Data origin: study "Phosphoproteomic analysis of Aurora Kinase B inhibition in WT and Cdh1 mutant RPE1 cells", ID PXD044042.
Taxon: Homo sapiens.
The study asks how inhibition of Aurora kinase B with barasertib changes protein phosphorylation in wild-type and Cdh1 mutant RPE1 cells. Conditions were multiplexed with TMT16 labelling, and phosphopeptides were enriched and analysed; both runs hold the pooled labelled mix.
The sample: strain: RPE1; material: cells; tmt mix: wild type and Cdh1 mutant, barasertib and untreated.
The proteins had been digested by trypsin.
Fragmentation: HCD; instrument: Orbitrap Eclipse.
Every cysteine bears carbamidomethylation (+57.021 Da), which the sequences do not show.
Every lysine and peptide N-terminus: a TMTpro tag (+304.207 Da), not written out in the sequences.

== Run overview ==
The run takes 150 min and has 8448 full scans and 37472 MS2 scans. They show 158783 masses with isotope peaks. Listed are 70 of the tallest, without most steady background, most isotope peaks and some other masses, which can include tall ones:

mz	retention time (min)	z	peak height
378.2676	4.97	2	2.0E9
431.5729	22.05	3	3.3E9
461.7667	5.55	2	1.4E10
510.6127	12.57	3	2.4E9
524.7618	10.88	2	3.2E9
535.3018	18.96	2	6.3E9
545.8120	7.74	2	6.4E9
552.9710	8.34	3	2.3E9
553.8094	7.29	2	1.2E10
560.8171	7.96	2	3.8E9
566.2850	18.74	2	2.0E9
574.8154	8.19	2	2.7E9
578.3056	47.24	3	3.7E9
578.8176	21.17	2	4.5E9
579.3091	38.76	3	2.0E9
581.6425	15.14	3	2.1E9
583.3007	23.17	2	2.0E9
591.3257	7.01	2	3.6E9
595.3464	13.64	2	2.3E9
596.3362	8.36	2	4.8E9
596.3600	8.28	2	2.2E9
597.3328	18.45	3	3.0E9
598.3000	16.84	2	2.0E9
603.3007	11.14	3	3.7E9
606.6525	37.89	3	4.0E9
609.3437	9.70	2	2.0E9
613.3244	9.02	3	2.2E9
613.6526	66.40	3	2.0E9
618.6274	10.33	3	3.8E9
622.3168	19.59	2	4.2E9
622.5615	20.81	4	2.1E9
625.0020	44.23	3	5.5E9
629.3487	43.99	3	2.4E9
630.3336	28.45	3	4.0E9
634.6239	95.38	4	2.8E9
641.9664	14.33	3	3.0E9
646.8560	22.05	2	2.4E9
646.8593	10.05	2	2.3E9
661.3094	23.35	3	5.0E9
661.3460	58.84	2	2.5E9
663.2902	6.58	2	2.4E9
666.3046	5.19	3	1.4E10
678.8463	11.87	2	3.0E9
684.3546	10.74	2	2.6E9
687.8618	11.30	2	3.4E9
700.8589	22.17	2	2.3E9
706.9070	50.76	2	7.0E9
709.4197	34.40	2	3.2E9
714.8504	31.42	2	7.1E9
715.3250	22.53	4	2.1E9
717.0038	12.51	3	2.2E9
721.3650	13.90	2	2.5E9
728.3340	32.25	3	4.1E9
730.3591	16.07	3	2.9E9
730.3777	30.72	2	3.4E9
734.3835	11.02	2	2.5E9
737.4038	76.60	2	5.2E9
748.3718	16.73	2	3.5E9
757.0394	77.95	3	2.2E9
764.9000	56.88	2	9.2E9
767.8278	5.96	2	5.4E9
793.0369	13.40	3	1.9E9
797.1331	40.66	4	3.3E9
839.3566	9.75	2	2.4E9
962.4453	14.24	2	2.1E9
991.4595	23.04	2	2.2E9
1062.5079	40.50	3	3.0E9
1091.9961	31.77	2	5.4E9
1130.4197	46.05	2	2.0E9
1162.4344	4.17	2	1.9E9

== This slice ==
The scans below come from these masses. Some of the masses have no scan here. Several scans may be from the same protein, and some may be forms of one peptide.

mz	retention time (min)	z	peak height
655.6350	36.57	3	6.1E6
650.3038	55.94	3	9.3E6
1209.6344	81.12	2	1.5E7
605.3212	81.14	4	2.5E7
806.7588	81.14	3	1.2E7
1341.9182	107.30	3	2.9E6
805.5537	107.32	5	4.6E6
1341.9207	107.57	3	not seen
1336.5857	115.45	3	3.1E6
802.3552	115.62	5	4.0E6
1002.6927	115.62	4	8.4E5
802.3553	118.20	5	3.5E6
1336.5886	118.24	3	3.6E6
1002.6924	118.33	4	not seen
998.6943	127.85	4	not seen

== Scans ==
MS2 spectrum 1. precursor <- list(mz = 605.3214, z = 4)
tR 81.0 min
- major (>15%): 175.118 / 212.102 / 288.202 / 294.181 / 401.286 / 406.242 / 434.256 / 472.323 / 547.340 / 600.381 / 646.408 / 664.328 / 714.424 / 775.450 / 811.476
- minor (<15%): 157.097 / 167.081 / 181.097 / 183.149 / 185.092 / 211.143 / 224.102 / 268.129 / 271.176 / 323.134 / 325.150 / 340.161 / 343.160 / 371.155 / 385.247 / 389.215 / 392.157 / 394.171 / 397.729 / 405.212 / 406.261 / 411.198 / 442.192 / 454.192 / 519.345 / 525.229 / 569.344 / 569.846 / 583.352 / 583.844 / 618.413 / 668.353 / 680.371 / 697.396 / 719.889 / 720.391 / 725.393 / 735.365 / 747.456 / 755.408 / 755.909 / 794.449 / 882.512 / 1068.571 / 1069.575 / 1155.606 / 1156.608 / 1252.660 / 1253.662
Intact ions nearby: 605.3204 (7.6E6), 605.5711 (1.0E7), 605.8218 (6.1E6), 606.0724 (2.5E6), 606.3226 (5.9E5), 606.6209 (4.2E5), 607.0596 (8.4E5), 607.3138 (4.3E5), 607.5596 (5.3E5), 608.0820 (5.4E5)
Proposed sequence: ELVEPLT[Phospho]PSGEAPNQALLR, 90%; alternatively ELVEPLTPS[Phospho]GEAPNQALLR, 10%
The doubt is over which residue is modified.
Protein: Epidermal growth factor receptor (EGFR, P00533)
Labelled peaks, assuming the first: 157.097 (PS-CO internal), 167.081 (PS-H2O internal), 175.118 (y1), 183.149 (PL-CO internal), 185.092 (PS internal), 211.143 (PL internal), 212.102 (PN internal), 271.176 (y2-NH3), 288.202 (y2), 340.161 (PNQ internal), 371.155 (PSGE internal), 392.157 (PLT[Phospho] internal), 397.729 (y7-NH3^2), 401.286 (y3), 406.242 (y7^2), 406.261 (a1), 411.198 (APNQ internal), 434.256 (b1), 442.192 (PSGEA internal), 472.323 (y4), 519.345 (a2), 547.340 (b2), 583.352 (y5-NH3), 600.381 (y5), 618.413 (a3), 646.408 (b3), 668.353 (y13-H3PO4^2), 697.396 (y6-NH3), 714.424 (y6), 747.456 (a4), 775.450 (b4), 794.449 (y7-NH3), 811.476 (y7), 882.512 (y8), 1068.571 (y10), 1069.575 (y10 13C), 1155.606 (y11), 1156.608 (y11 13C), 1252.660 (y12), 1253.662 (y12 13C)

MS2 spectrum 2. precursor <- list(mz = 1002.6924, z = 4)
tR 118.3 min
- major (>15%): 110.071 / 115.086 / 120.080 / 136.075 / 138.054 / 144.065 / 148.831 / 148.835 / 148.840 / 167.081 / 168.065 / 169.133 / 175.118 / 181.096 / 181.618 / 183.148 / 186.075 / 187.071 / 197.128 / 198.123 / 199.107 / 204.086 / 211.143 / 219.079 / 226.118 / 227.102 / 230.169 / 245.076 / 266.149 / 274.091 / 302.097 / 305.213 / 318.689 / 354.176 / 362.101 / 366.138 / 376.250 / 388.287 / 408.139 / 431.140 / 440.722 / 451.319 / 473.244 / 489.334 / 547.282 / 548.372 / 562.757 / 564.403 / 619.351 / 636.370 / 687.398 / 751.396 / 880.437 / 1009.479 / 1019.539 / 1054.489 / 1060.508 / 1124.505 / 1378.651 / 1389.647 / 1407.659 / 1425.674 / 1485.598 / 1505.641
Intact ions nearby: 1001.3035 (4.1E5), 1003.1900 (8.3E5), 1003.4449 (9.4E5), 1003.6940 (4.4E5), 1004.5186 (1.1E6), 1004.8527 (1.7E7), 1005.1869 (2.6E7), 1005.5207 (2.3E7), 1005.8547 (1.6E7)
Proposed sequence: ALM[Oxidation]DEEDMDDVVDADEYLIPQQGFFSS[Phospho]PSTSR, 70%; alternatively ALM[Oxidation]DEEDMDDVVDADEYLIPQQGFFS[Phospho]SPSTSR, 20%
The doubt is over which residue is modified.
Protein: Epidermal growth factor receptor (EGFR, P00533)
Labelled peaks, assuming the first: 120.080 (immonium F), 136.075 (immonium Y), 175.118 (y1), 302.097 (DAD internal), 305.213 (cleaved tag), 354.176 (PQQ internal), 362.101 (DMD internal), 376.250 (b1), 408.139 (DEY internal), 431.140 (DADE internal), 489.334 (b2), 547.282 (y5), 636.370 (b3), 687.398 (b4-CH4SO), 751.396 (b4), 880.437 (b5), 1009.479 (b6), 1054.489 (y10-H3PO4), 1060.508 (b7-CH4SO), 1124.505 (b7), 1407.659 (y13-H3PO4), 1485.598 (b10), 1505.641 (y13)

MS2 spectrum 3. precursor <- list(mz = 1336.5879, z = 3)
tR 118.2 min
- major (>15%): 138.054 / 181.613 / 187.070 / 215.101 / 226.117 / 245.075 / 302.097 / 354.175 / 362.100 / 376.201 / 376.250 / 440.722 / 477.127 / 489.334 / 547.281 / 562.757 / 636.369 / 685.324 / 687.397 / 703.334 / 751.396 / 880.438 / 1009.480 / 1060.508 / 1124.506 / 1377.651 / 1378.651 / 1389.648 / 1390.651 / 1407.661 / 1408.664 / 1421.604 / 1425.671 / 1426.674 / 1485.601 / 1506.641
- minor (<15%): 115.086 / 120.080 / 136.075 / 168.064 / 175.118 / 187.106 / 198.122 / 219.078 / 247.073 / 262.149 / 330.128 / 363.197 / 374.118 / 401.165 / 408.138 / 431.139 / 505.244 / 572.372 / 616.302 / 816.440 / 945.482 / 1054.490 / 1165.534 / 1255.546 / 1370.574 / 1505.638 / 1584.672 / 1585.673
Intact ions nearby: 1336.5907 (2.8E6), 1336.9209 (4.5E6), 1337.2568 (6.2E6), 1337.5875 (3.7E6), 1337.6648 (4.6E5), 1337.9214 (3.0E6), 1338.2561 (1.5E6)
Proposed sequence: ALM[Oxidation]DEEDMDDVVDADEYLIPQQGFFSS[Phospho]PSTSR, 95%
Protein: Epidermal growth factor receptor (EGFR, P00533)
Labelled peaks: 120.080 (immonium F), 136.075 (immonium Y), 175.118 (y1), 187.070 (DA internal), 187.106 (DV-CO internal), 198.122 (PQ-CO internal), 215.101 (DV internal), 219.078 (DM-CO internal), 226.117 (PQ internal), 245.075 (DE internal), 247.073 (DM internal), 262.149 (y2), 302.097 (DAD internal), 330.128 (DDV internal), 354.175 (PQQ internal), 362.100 (DMD internal), 363.197 (y3), 374.118 (DEE internal), 376.250 (b1), 401.165 (VDAD internal), 408.138 (DEY internal), 431.139 (DADE internal), 477.127 (DMDD internal), 489.334 (b2), 547.281 (y5), 572.372 (b3-CH4SO), 616.302 (y6-H3PO4), 636.369 (b3), 687.397 (b4-CH4SO), 703.334 (y7-H3PO4), 751.396 (b4), 816.440 (b5-CH4SO), 880.438 (b5), 945.482 (b6-CH4SO), 1009.480 (b6), 1054.490 (y10-H3PO4), 1060.508 (b7-CH4SO), 1124.506 (b7), 1255.546 (b8), 1370.574 (b9), 1407.661 (y13-H3PO4), 1408.664 (y13-H3PO4 13C), 1421.604 (b10-CH4SO), 1485.601 (b10), 1505.638 (y13), 1506.641 (y13 13C), 1584.672 (b11), 1585.673 (b11 13C)

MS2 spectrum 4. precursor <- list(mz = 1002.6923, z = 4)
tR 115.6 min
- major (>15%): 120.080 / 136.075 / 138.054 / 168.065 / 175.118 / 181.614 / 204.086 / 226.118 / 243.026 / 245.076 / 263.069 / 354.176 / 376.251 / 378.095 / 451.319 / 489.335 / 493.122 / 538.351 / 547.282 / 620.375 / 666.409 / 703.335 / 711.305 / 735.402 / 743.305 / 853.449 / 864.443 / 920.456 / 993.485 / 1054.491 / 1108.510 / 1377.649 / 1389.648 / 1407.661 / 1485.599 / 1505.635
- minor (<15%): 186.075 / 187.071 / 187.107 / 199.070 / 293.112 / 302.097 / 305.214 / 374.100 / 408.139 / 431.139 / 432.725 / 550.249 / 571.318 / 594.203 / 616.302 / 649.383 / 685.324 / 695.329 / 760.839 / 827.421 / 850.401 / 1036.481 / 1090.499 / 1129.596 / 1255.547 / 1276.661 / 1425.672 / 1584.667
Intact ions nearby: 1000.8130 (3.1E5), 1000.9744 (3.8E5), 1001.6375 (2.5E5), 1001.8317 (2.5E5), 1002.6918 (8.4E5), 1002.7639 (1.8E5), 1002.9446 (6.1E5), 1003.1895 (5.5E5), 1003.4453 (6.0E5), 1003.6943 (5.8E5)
The same neutral mass as scan 3, at another charge, but 3 min earlier. A modification may sit on another residue here, which would move the fragments between the two sites. The peaks in common include that scan's b1, b2, b8, b10, b11, y1, y5 and y13.
Proposed sequence: ALMDEEDM[Oxidation]DDVVDADEYLIPQQGFFSS[Phospho]PSTSR, 95%
Protein: Epidermal growth factor receptor (EGFR, P00533)
Labelled peaks: 120.080 (immonium F), 136.075 (immonium Y), 175.118 (y1), 187.071 (DA internal), 226.118 (PQ internal), 245.076 (DE internal), 263.069 (DM[Oxidation] internal), 293.112 (EY internal), 302.097 (DAD internal), 305.214 (cleaved tag), 354.176 (PQQ internal), 376.251 (b1), 378.095 (DM[Oxidation]D internal), 408.139 (DEY internal), 431.139 (DADE internal), 489.335 (b2), 493.122 (DM[Oxidation]DD internal), 547.282 (y5), 616.302 (y6-H3PO4), 620.375 (b3), 703.335 (y7-H3PO4), 735.402 (b4), 850.401 (y8-H3PO4), 864.443 (b5), 993.485 (b6), 1054.491 (y10-H3PO4), 1090.499 (b7-H2O), 1108.510 (b7), 1255.547 (b8), 1407.661 (y13-H3PO4), 1485.599 (b10), 1505.635 (y13), 1584.667 (b11)

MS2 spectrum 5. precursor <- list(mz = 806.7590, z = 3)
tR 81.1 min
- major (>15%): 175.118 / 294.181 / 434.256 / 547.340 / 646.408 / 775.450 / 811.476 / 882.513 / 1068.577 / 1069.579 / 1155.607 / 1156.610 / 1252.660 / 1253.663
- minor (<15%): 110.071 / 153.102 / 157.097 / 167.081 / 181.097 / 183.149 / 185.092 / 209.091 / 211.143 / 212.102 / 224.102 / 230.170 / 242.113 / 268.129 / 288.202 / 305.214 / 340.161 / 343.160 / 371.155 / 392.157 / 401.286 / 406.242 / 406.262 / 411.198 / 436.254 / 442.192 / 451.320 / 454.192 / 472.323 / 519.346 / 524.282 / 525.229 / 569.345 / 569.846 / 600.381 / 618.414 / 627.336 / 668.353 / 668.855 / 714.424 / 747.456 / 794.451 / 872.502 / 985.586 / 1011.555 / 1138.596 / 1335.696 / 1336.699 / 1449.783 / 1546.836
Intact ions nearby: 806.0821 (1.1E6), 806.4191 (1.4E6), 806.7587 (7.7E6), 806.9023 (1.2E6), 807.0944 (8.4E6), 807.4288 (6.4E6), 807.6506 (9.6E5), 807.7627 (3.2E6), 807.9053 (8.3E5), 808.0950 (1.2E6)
The same neutral mass as scan 1, in a different charge state and at about the same time. Shared peaks include scan 1's y5, y6, y7, y7^2, y8, y10, y11 and y12.
Proposed sequence: ELVEPLT[Phospho]PSGEAPNQALLR, 99%
Protein: Epidermal growth factor receptor (EGFR, P00533)
Labelled peaks: 157.097 (PS-CO internal), 167.081 (PS-H2O internal), 175.118 (y1), 183.149 (PL-CO internal), 185.092 (PS internal), 211.143 (PL internal), 212.102 (PN internal), 224.102 (PSG-H2O internal), 242.113 (PSG internal), 288.202 (y2), 305.214 (cleaved tag), 340.161 (PNQ internal), 371.155 (PSGE internal), 392.157 (PLT[Phospho] internal), 401.286 (y3), 406.242 (y7^2), 406.262 (a1), 411.198 (APNQ internal), 434.256 (b1), 442.192 (PSGEA internal), 472.323 (y4), 519.346 (a2), 524.282 (PNQAL internal), 547.340 (b2), 600.381 (y5), 618.414 (a3), 646.408 (b3), 668.353 (y13-H3PO4^2), 668.855 (y13-H3PO4^2 13C), 714.424 (y6), 747.456 (a4), 775.450 (b4), 794.451 (y7-NH3), 811.476 (y7), 872.502 (b5), 882.513 (y8), 985.586 (b6), 1011.555 (y9), 1068.577 (y10), 1069.579 (y10 13C), 1155.607 (y11), 1156.610 (y11 13C), 1252.660 (y12), 1253.663 (y12 13C), 1335.696 (y13-H3PO4), 1336.699 (y13-H3PO4 13C)

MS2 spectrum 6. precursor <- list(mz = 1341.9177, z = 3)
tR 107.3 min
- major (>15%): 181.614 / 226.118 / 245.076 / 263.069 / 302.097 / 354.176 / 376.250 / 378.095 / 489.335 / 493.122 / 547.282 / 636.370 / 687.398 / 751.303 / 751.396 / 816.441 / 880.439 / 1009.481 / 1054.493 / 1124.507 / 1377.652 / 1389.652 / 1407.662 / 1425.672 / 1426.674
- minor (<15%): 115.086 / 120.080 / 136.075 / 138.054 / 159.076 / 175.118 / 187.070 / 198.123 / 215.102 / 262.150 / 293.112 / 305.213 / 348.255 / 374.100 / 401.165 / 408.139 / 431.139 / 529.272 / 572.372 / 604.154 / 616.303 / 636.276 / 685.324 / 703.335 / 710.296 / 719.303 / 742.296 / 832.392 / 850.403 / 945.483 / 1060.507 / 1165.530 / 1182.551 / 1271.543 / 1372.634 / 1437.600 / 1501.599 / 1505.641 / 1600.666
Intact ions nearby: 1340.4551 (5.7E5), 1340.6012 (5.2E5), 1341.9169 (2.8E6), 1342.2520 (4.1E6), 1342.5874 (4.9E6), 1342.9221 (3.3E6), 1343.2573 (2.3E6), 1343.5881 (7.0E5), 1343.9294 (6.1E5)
Against scan 3, the neutral mass is about 15.99 Da heavier. The peaks in common include scan 3's b4, b5, b6, b7, y1, y2, y5 and y13. Moved by the same mass: that scan's b8 to 1271.543, b10 to 1501.599, b11 to 1600.666.
Proposed sequence: ALM[Oxidation]DEEDM[Oxidation]DDVVDADEYLIPQQGFFSS[Phospho]PSTSR, 95%
Protein: Epidermal growth factor receptor (EGFR, P00533)
Labelled peaks: 120.080 (immonium F), 136.075 (immonium Y), 159.076 (DA-CO internal), 175.118 (y1), 187.070 (DA internal), 198.123 (PQ-CO internal), 215.102 (DV internal), 226.118 (PQ internal), 245.076 (DE internal), 262.150 (y2), 263.069 (M[Oxidation]D internal), 293.112 (EY internal), 302.097 (DAD internal), 305.213 (cleaved tag), 348.255 (a1), 354.176 (PQQ internal), 376.250 (b1), 378.095 (DM[Oxidation]D internal), 401.165 (VDAD internal), 408.139 (DEY internal), 431.139 (DADE internal), 489.335 (b2), 493.122 (DM[Oxidation]DD internal), 529.272 (y5-H2O), 547.282 (y5), 572.372 (b3-CH4SO), 616.303 (y6-H3PO4), 636.370 (b3), 687.398 (b4-CH4SO), 703.335 (y7-H3PO4), 751.396 (b4), 816.441 (b5-CH4SO), 850.403 (y8-H3PO4), 880.439 (b5), 945.483 (b6-CH4SO), 1009.481 (b6), 1054.493 (y10-H3PO4), 1060.507 (b7-CH4SO), 1124.507 (b7), 1182.551 (y11-H3PO4), 1271.543 (b8), 1407.662 (y13-H3PO4), 1437.600 (b10-CH4SO), 1501.599 (b10), 1505.641 (y13), 1600.666 (b11)

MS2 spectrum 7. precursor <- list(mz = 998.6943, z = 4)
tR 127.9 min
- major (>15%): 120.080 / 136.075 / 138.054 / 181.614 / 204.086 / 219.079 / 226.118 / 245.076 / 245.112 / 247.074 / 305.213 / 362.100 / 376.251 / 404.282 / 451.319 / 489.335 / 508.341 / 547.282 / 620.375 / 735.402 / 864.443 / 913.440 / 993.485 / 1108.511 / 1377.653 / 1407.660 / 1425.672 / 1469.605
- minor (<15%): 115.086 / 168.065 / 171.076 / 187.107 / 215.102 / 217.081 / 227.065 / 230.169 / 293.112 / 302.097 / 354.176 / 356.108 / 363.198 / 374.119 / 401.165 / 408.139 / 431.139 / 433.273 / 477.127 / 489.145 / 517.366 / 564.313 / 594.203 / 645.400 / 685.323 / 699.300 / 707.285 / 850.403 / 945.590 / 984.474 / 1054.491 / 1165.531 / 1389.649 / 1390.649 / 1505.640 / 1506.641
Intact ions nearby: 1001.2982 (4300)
Relative to scan 4, the neutral mass is about 15.99 Da lighter. The peaks in common include that scan's b2, b3, b4, b5, b6, b7, y5 and y13. Shifted by that mass: scan 4's b10 to 1469.605.
Proposed sequence: ALMDEEDMDDVVDADEYLIPQQGFFSS[Phospho]PSTSR, 70%; alternatively ALMDEEDMDDVVDADEYLIPQQGFFS[Phospho]SPSTSR, 20%
The doubt is over which residue is modified.
Protein: Epidermal growth factor receptor (EGFR, P00533)
Labelled peaks, assuming the first: 120.080 (immonium F), 136.075 (immonium Y), 187.107 (DV-CO internal), 215.102 (DV internal), 217.081 (DE-CO internal), 219.079 (MD-CO internal), 226.118 (PQ internal), 227.065 (DE-H2O internal), 245.076 (DE internal), 247.074 (MD internal), 293.112 (EY internal), 302.097 (DAD internal), 305.213 (cleaved tag), 354.176 (PQQ internal), 356.108 (DEE-H2O internal), 362.100 (DMD internal), 363.198 (y3), 374.119 (DEE internal), 376.251 (b1), 401.165 (VDAD internal), 408.139 (DEY internal), 431.139 (DADE internal), 477.127 (DMDD internal), 489.145 (DEED internal), 489.335 (b2), 547.282 (y5), 620.375 (b3), 735.402 (b4), 850.403 (y8-H3PO4), 864.443 (b5), 993.485 (b6), 1054.491 (y10-H3PO4), 1108.511 (b7), 1407.660 (y13-H3PO4), 1469.605 (b10), 1505.640 (y13), 1506.641 (y13 13C)

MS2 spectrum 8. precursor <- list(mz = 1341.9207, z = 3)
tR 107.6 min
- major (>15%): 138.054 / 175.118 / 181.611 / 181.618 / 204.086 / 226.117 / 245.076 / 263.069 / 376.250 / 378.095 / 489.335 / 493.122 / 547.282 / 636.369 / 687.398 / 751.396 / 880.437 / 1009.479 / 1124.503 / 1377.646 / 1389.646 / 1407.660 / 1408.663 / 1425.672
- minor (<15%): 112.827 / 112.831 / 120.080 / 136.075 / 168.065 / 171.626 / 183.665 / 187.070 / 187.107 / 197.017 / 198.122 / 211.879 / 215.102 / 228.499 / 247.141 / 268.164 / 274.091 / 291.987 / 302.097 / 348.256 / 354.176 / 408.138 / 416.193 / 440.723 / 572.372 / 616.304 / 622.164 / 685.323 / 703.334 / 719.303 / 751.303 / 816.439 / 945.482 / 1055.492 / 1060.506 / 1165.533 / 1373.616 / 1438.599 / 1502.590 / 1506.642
The same precursor as scan 6 and at about the same time. Recurring here: scan 6's b2, b3, b4, b5, b6, b7, y1 and y5.
Proposed sequence: ALM[Oxidation]DEEDM[Oxidation]DDVVDADEYLIPQQGFFSS[Phospho]PSTSR, 85%
Protein: Epidermal growth factor receptor (EGFR, P00533)
Labelled peaks: 120.080 (immonium F), 136.075 (immonium Y), 175.118 (y1), 302.097 (DAD internal), 348.256 (a1), 354.176 (PQQ internal), 376.250 (b1), 378.095 (DM[Oxidation]D internal), 408.138 (DEY internal), 489.335 (b2), 493.122 (DM[Oxidation]DD internal), 547.282 (y5), 572.372 (b3-CH4SO), 616.304 (y6-H3PO4), 636.369 (b3), 687.398 (b4-CH4SO), 703.334 (y7-H3PO4), 751.396 (b4), 816.439 (b5-CH4SO), 880.437 (b5), 945.482 (b6-CH4SO), 1009.479 (b6), 1060.506 (b7-CH4SO), 1124.503 (b7), 1407.660 (y13-H3PO4), 1408.663 (y13-H3PO4 13C)

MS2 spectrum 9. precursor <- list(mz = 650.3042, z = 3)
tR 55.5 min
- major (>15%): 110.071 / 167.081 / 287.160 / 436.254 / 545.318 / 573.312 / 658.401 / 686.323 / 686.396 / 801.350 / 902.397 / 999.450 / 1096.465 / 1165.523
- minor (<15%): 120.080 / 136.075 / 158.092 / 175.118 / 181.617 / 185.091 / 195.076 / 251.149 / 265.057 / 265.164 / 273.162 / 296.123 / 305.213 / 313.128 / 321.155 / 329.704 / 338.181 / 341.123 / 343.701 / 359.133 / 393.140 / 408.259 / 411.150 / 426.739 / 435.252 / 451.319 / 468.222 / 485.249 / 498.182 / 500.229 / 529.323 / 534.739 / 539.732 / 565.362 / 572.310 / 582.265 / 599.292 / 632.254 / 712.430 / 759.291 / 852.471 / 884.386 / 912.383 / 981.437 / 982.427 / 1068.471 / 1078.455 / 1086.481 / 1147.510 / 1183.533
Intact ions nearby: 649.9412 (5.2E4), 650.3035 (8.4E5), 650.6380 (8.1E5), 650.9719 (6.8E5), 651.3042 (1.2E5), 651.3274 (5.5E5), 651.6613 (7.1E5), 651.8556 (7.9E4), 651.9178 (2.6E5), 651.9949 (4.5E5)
Proposed sequence: MHLPS[Phospho]PTDSNFYR, 99%
Protein: Epidermal growth factor receptor (EGFR, P00533)
Labelled peaks: 110.071 (immonium H), 120.080 (immonium F), 136.075 (immonium Y), 158.092 (y1-NH3), 175.118 (y1), 251.149 (HL internal), 265.057 (PS[Phospho] internal), 287.160 (b2^2), 305.213 (cleaved tag), 321.155 (y2-NH3), 338.181 (y2), 343.701 (b3^2), 408.259 (a1), 426.739 (b5-H3PO4^2), 436.254 (b1), 468.222 (y3-NH3), 485.249 (y3), 500.229 (y8^2), 534.739 (y9-H3PO4^2), 545.318 (a2), 573.312 (b2), 582.265 (y4-NH3), 599.292 (y4), 632.254 (y10^2), 658.401 (a3), 686.323 (y5), 686.396 (b3), 801.350 (y6), 852.471 (b5-H3PO4), 884.386 (y7-H2O), 902.397 (y7), 981.437 (y8-H2O), 982.427 (y8-NH3), 999.450 (y8), 1068.471 (y9-H3PO4), 1165.523 (y10-H3PO4)

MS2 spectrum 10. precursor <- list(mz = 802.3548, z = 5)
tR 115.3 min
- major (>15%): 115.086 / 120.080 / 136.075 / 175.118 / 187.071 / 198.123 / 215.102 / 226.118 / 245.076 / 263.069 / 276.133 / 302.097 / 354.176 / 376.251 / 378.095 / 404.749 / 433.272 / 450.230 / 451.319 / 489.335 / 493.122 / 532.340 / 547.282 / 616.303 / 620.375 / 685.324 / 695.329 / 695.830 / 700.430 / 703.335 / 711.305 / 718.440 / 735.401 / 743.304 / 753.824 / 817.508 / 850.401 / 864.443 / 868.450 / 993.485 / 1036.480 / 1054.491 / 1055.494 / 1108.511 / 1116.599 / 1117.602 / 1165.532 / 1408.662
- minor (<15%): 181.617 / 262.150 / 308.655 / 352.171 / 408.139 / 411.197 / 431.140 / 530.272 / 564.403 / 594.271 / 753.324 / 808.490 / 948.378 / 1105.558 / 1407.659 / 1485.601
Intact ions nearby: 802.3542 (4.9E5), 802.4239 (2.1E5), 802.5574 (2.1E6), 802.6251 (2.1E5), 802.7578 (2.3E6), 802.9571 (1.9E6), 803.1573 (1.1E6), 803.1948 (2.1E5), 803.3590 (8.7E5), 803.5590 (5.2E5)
Same neutral mass as scan 4, in a different charge state and at about the same time. The peaks in common include scan 4's b3, b4, b5, b6, b7, b10, y1 and y5.
Proposed sequence: ALMDEEDM[Oxidation]DDVVDADEYLIPQQGFFSS[Phospho]PSTSR, 99%
Protein: Epidermal growth factor receptor (EGFR, P00533)
Labelled peaks: 120.080 (immonium F), 136.075 (immonium Y), 175.118 (y1), 187.071 (DA internal), 198.123 (PQ-CO internal), 215.102 (DV internal), 226.118 (PQ internal), 245.076 (DE internal), 262.150 (y2), 263.069 (DM[Oxidation] internal), 302.097 (DAD internal), 308.655 (y6-H3PO4^2), 352.171 (y7-H3PO4^2), 354.176 (PQQ internal), 376.251 (b1), 378.095 (DM[Oxidation]D internal), 408.139 (DEY internal), 411.197 (PQQG internal), 431.140 (DADE internal), 450.230 (y4), 489.335 (b2), 493.122 (DM[Oxidation]DD internal), 547.282 (y5), 616.303 (y6-H3PO4), 620.375 (b3), 703.335 (y7-H3PO4), 735.401 (b4), 753.324 (y13^2), 753.824 (y13^2 13C), 850.401 (y8-H3PO4), 864.443 (b5), 948.378 (y8), 993.485 (b6), 1054.491 (y10-H3PO4), 1055.494 (y10-H3PO4 13C), 1108.511 (b7), 1407.659 (y13-H3PO4), 1408.662 (y13-H3PO4 13C), 1485.601 (b10)

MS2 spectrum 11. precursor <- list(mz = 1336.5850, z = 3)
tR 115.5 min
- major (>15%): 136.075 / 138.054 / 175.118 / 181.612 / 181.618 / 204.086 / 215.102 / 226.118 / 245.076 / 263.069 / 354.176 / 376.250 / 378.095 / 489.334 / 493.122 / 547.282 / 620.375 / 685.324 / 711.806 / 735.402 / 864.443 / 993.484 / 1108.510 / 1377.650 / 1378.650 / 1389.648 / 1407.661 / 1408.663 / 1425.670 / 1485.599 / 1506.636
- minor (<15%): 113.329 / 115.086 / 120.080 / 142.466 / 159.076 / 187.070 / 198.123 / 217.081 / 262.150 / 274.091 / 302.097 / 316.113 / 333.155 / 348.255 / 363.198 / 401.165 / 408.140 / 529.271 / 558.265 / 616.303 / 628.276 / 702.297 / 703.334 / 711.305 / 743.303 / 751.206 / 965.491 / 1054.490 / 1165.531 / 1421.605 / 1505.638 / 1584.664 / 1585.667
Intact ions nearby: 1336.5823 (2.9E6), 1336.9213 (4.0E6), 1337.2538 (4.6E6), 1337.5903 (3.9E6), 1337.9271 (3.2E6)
Same neutral mass as scan 10, in a different charge state and at about the same time. Shared peaks include that scan's b4, b5, b6, b7, b10, y1, y2 and y5.
Proposed sequence: ALMDEEDM[Oxidation]DDVVDADEYLIPQQGFFSS[Phospho]PSTSR, 95%
Protein: Epidermal growth factor receptor (EGFR, P00533)
Labelled peaks: 120.080 (immonium F), 136.075 (immonium Y), 159.076 (DA-CO internal), 175.118 (y1), 187.070 (DA internal), 198.123 (PQ-CO internal), 215.102 (DV internal), 217.081 (DE-CO internal), 226.118 (PQ internal), 245.076 (DE internal), 262.150 (y2), 263.069 (DM[Oxidation] internal), 302.097 (DAD internal), 316.113 (ADE internal), 333.155 (QGF internal), 348.255 (a1), 354.176 (PQQ internal), 363.198 (y3), 376.250 (b1), 378.095 (DM[Oxidation]D internal), 401.165 (VDAD internal), 408.140 (DEY internal), 489.334 (b2), 493.122 (DM[Oxidation]DD internal), 529.271 (y5-H2O), 547.282 (y5), 558.265 (PQQGF internal), 616.303 (y6-H3PO4), 620.375 (b3), 703.334 (y7-H3PO4), 735.402 (b4), 864.443 (b5), 965.491 (a6), 993.484 (b6), 1054.490 (y10-H3PO4), 1108.510 (b7), 1407.661 (y13-H3PO4), 1408.663 (y13-H3PO4 13C), 1421.605 (b10-CH4SO), 1485.599 (b10), 1505.638 (y13), 1506.636 (y13 13C), 1584.664 (b11), 1585.667 (b11 13C)

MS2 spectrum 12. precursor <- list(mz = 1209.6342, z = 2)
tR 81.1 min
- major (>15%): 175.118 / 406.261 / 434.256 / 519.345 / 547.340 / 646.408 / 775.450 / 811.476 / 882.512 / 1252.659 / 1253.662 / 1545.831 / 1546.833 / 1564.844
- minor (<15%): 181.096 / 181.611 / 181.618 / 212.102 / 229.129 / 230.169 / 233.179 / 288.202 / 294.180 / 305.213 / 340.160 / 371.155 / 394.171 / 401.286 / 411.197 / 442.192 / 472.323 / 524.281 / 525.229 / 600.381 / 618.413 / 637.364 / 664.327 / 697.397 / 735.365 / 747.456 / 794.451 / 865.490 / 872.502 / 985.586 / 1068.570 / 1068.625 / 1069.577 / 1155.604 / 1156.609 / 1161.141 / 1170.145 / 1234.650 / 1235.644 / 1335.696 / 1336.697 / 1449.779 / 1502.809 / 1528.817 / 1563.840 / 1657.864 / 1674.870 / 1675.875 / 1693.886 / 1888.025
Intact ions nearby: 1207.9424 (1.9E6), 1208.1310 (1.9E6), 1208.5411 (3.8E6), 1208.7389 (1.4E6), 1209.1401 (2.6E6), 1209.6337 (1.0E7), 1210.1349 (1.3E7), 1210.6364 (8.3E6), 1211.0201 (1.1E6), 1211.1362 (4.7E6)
Same neutral mass as scan 5, in a different charge state and at about the same time. Shared peaks include scan 5's y3, y4, y5, y7, y8, y10, y11 and y12.
Proposed sequence: ELVEPLT[Phospho]PSGEAPNQALLR, 99%
Protein: Epidermal growth factor receptor (EGFR, P00533)
Labelled peaks: 175.118 (y1), 212.102 (PN internal), 288.202 (y2), 305.213 (cleaved tag), 340.160 (PNQ internal), 371.155 (PSGE internal), 401.286 (y3), 406.261 (a1), 411.197 (APNQ internal), 434.256 (b1), 442.192 (PSGEA internal), 472.323 (y4), 519.345 (a2), 524.281 (PNQAL internal), 547.340 (b2), 600.381 (y5), 618.413 (a3), 637.364 (PNQALL internal), 646.408 (b3), 697.397 (y6-NH3), 747.456 (a4), 775.450 (b4), 794.451 (y7-NH3), 811.476 (y7), 865.490 (y8-NH3), 872.502 (b5), 882.512 (y8), 985.586 (b6), 1068.570 (y10), 1068.625 (b7-H3PO4), 1069.577 (y10 13C), 1155.604 (y11), 1156.609 (y11 13C), 1234.650 (y12-H2O), 1235.644 (y12-NH3), 1252.659 (y12), 1253.662 (y12 13C), 1335.696 (y13-H3PO4), 1545.831 (y15-H3PO4), 1674.870 (y16-H3PO4)

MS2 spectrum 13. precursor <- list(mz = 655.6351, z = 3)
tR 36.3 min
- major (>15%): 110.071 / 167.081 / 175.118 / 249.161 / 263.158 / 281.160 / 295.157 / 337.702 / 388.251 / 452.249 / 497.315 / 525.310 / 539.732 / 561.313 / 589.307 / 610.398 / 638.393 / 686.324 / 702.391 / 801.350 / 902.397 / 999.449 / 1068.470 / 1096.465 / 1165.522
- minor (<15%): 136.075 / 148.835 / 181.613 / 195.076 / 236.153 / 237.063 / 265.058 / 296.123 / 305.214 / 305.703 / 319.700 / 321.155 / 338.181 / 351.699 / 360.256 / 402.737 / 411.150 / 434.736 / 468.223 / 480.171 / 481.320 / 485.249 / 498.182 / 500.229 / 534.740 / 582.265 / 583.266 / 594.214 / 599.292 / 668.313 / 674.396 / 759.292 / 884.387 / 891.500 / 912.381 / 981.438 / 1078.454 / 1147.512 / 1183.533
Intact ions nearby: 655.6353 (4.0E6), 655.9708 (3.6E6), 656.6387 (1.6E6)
Relative to scan 9, the neutral mass is about 15.99 Da heavier. Recurring here: that scan's y2, y3, y4, y5, y6, y7, y8 and y8^2. Shifted by that mass, divided by the ion's charge: that scan's b1 to 452.249, b2 to 589.307, b2^2 to 295.157, b3 to 702.391, b3^2 to 351.699.
Proposed sequence: M[Oxidation]HLPS[Phospho]PTDSNFYR, 99%
Protein: Epidermal growth factor receptor (EGFR, P00533)
Labelled peaks: 110.071 (immonium H), 136.075 (immonium Y), 175.118 (y1), 237.063 (PS[Phospho]-CO internal), 265.058 (PS[Phospho] internal), 295.157 (b2^2), 305.214 (cleaved tag), 321.155 (y2-NH3), 338.181 (y2), 351.699 (b3^2), 434.736 (b5-H3PO4^2), 452.249 (b1), 468.223 (y3-NH3), 485.249 (y3), 500.229 (y8^2), 525.310 (b2-CH4SO), 534.740 (y9-H3PO4^2), 561.313 (a2), 582.265 (y4-NH3), 583.266 (y10-H3PO4^2), 589.307 (b2), 599.292 (y4), 638.393 (b3-CH4SO), 668.313 (y5-H2O), 674.396 (a3), 686.324 (y5), 702.391 (b3), 801.350 (y6), 884.387 (y7-H2O), 902.397 (y7), 981.438 (y8-H2O), 999.449 (y8), 1068.470 (y9-H3PO4), 1165.522 (y10-H3PO4)

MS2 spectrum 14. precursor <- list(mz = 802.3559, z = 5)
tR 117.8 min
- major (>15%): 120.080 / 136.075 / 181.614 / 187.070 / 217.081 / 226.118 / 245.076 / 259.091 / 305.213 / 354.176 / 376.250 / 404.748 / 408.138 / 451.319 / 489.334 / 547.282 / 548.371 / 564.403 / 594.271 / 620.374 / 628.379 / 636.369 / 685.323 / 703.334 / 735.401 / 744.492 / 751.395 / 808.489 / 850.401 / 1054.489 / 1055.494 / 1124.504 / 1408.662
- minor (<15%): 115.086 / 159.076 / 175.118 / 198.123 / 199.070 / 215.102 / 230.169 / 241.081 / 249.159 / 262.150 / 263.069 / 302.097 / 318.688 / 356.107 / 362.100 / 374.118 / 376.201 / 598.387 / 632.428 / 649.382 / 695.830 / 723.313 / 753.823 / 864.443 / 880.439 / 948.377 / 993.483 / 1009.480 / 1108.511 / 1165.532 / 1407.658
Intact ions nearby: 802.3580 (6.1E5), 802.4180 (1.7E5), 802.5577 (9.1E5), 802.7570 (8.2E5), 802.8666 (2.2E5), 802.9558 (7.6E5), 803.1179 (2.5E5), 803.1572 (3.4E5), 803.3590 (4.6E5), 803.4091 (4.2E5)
The same neutral mass as scan 3, at another charge and at about the same time. The peaks in common include that scan's b3, b4, b5, b6, b7, y1, y2 and y5.
Proposed sequence: ALM[Oxidation]DEEDMDDVVDADEYLIPQQGFFSS[Phospho]PSTSR, 75%; alternatively ALM[Oxidation]DEEDMDDVVDADEYLIPQQGFFS[Phospho]SPSTSR, 15%
The doubt is over which residue is modified.
Protein: Epidermal growth factor receptor (EGFR, P00533)
Labelled peaks, assuming the first: 120.080 (immonium F), 136.075 (immonium Y), 175.118 (y1), 262.150 (y2), 302.097 (DAD internal), 305.213 (cleaved tag), 354.176 (PQQ internal), 356.107 (DEE-H2O internal), 362.100 (DMD internal), 374.118 (DEE internal), 376.250 (b1), 408.138 (DEY internal), 489.334 (b2), 547.282 (y5), 636.369 (b3), 703.334 (y7-H3PO4), 751.395 (b4), 850.401 (y8-H3PO4), 880.439 (b5), 948.377 (y8), 1009.480 (b6), 1054.489 (y10-H3PO4), 1055.494 (y10-H3PO4 13C), 1124.504 (b7), 1407.658 (y13-H3PO4)

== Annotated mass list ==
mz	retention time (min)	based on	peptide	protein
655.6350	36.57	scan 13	M[Oxidation]HLPS[Phospho]PTDSNFYR	EGFR
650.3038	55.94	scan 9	MHLPS[Phospho]PTDSNFYR	EGFR
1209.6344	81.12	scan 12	ELVEPLT[Phospho]PSGEAPNQALLR	EGFR
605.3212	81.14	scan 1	ELVEPLT[Phospho]PSGEAPNQALLR (site uncertain)	EGFR
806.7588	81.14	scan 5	ELVEPLT[Phospho]PSGEAPNQALLR	EGFR
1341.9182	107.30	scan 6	ALM[Oxidation]DEEDM[Oxidation]DDVVDADEYLIPQQGFFSS[Phospho]PSTSR	EGFR
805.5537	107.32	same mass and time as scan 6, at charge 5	ALM[Oxidation]DEEDM[Oxidation]DDVVDADEYLIPQQGFFSS[Phospho]PSTSR	EGFR
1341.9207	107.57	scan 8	ALM[Oxidation]DEEDM[Oxidation]DDVVDADEYLIPQQGFFSS[Phospho]PSTSR	EGFR
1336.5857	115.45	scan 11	ALMDEEDM[Oxidation]DDVVDADEYLIPQQGFFSS[Phospho]PSTSR	EGFR
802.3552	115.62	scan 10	ALMDEEDM[Oxidation]DDVVDADEYLIPQQGFFSS[Phospho]PSTSR	EGFR
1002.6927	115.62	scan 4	ALMDEEDM[Oxidation]DDVVDADEYLIPQQGFFSS[Phospho]PSTSR	EGFR
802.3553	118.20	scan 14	ALM[Oxidation]DEEDMDDVVDADEYLIPQQGFFSS[Phospho]PSTSR (site uncertain)	EGFR
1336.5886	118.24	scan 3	ALM[Oxidation]DEEDMDDVVDADEYLIPQQGFFSS[Phospho]PSTSR	EGFR
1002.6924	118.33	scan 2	ALM[Oxidation]DEEDMDDVVDADEYLIPQQGFFSS[Phospho]PSTSR (site uncertain)	EGFR
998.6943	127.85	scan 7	ALMDEEDMDDVVDADEYLIPQQGFFSS[Phospho]PSTSR (site uncertain)	EGFR

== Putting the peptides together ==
- Scans 1, 2, 3, 4, 5, 6, 7, 8, 9, 10, 11, 12, 13 and 14: 3 peptides of Epidermal growth factor receptor (EGFR, P00533). These scans cover residues 687-705 and 987-1031 of its 1210 residues.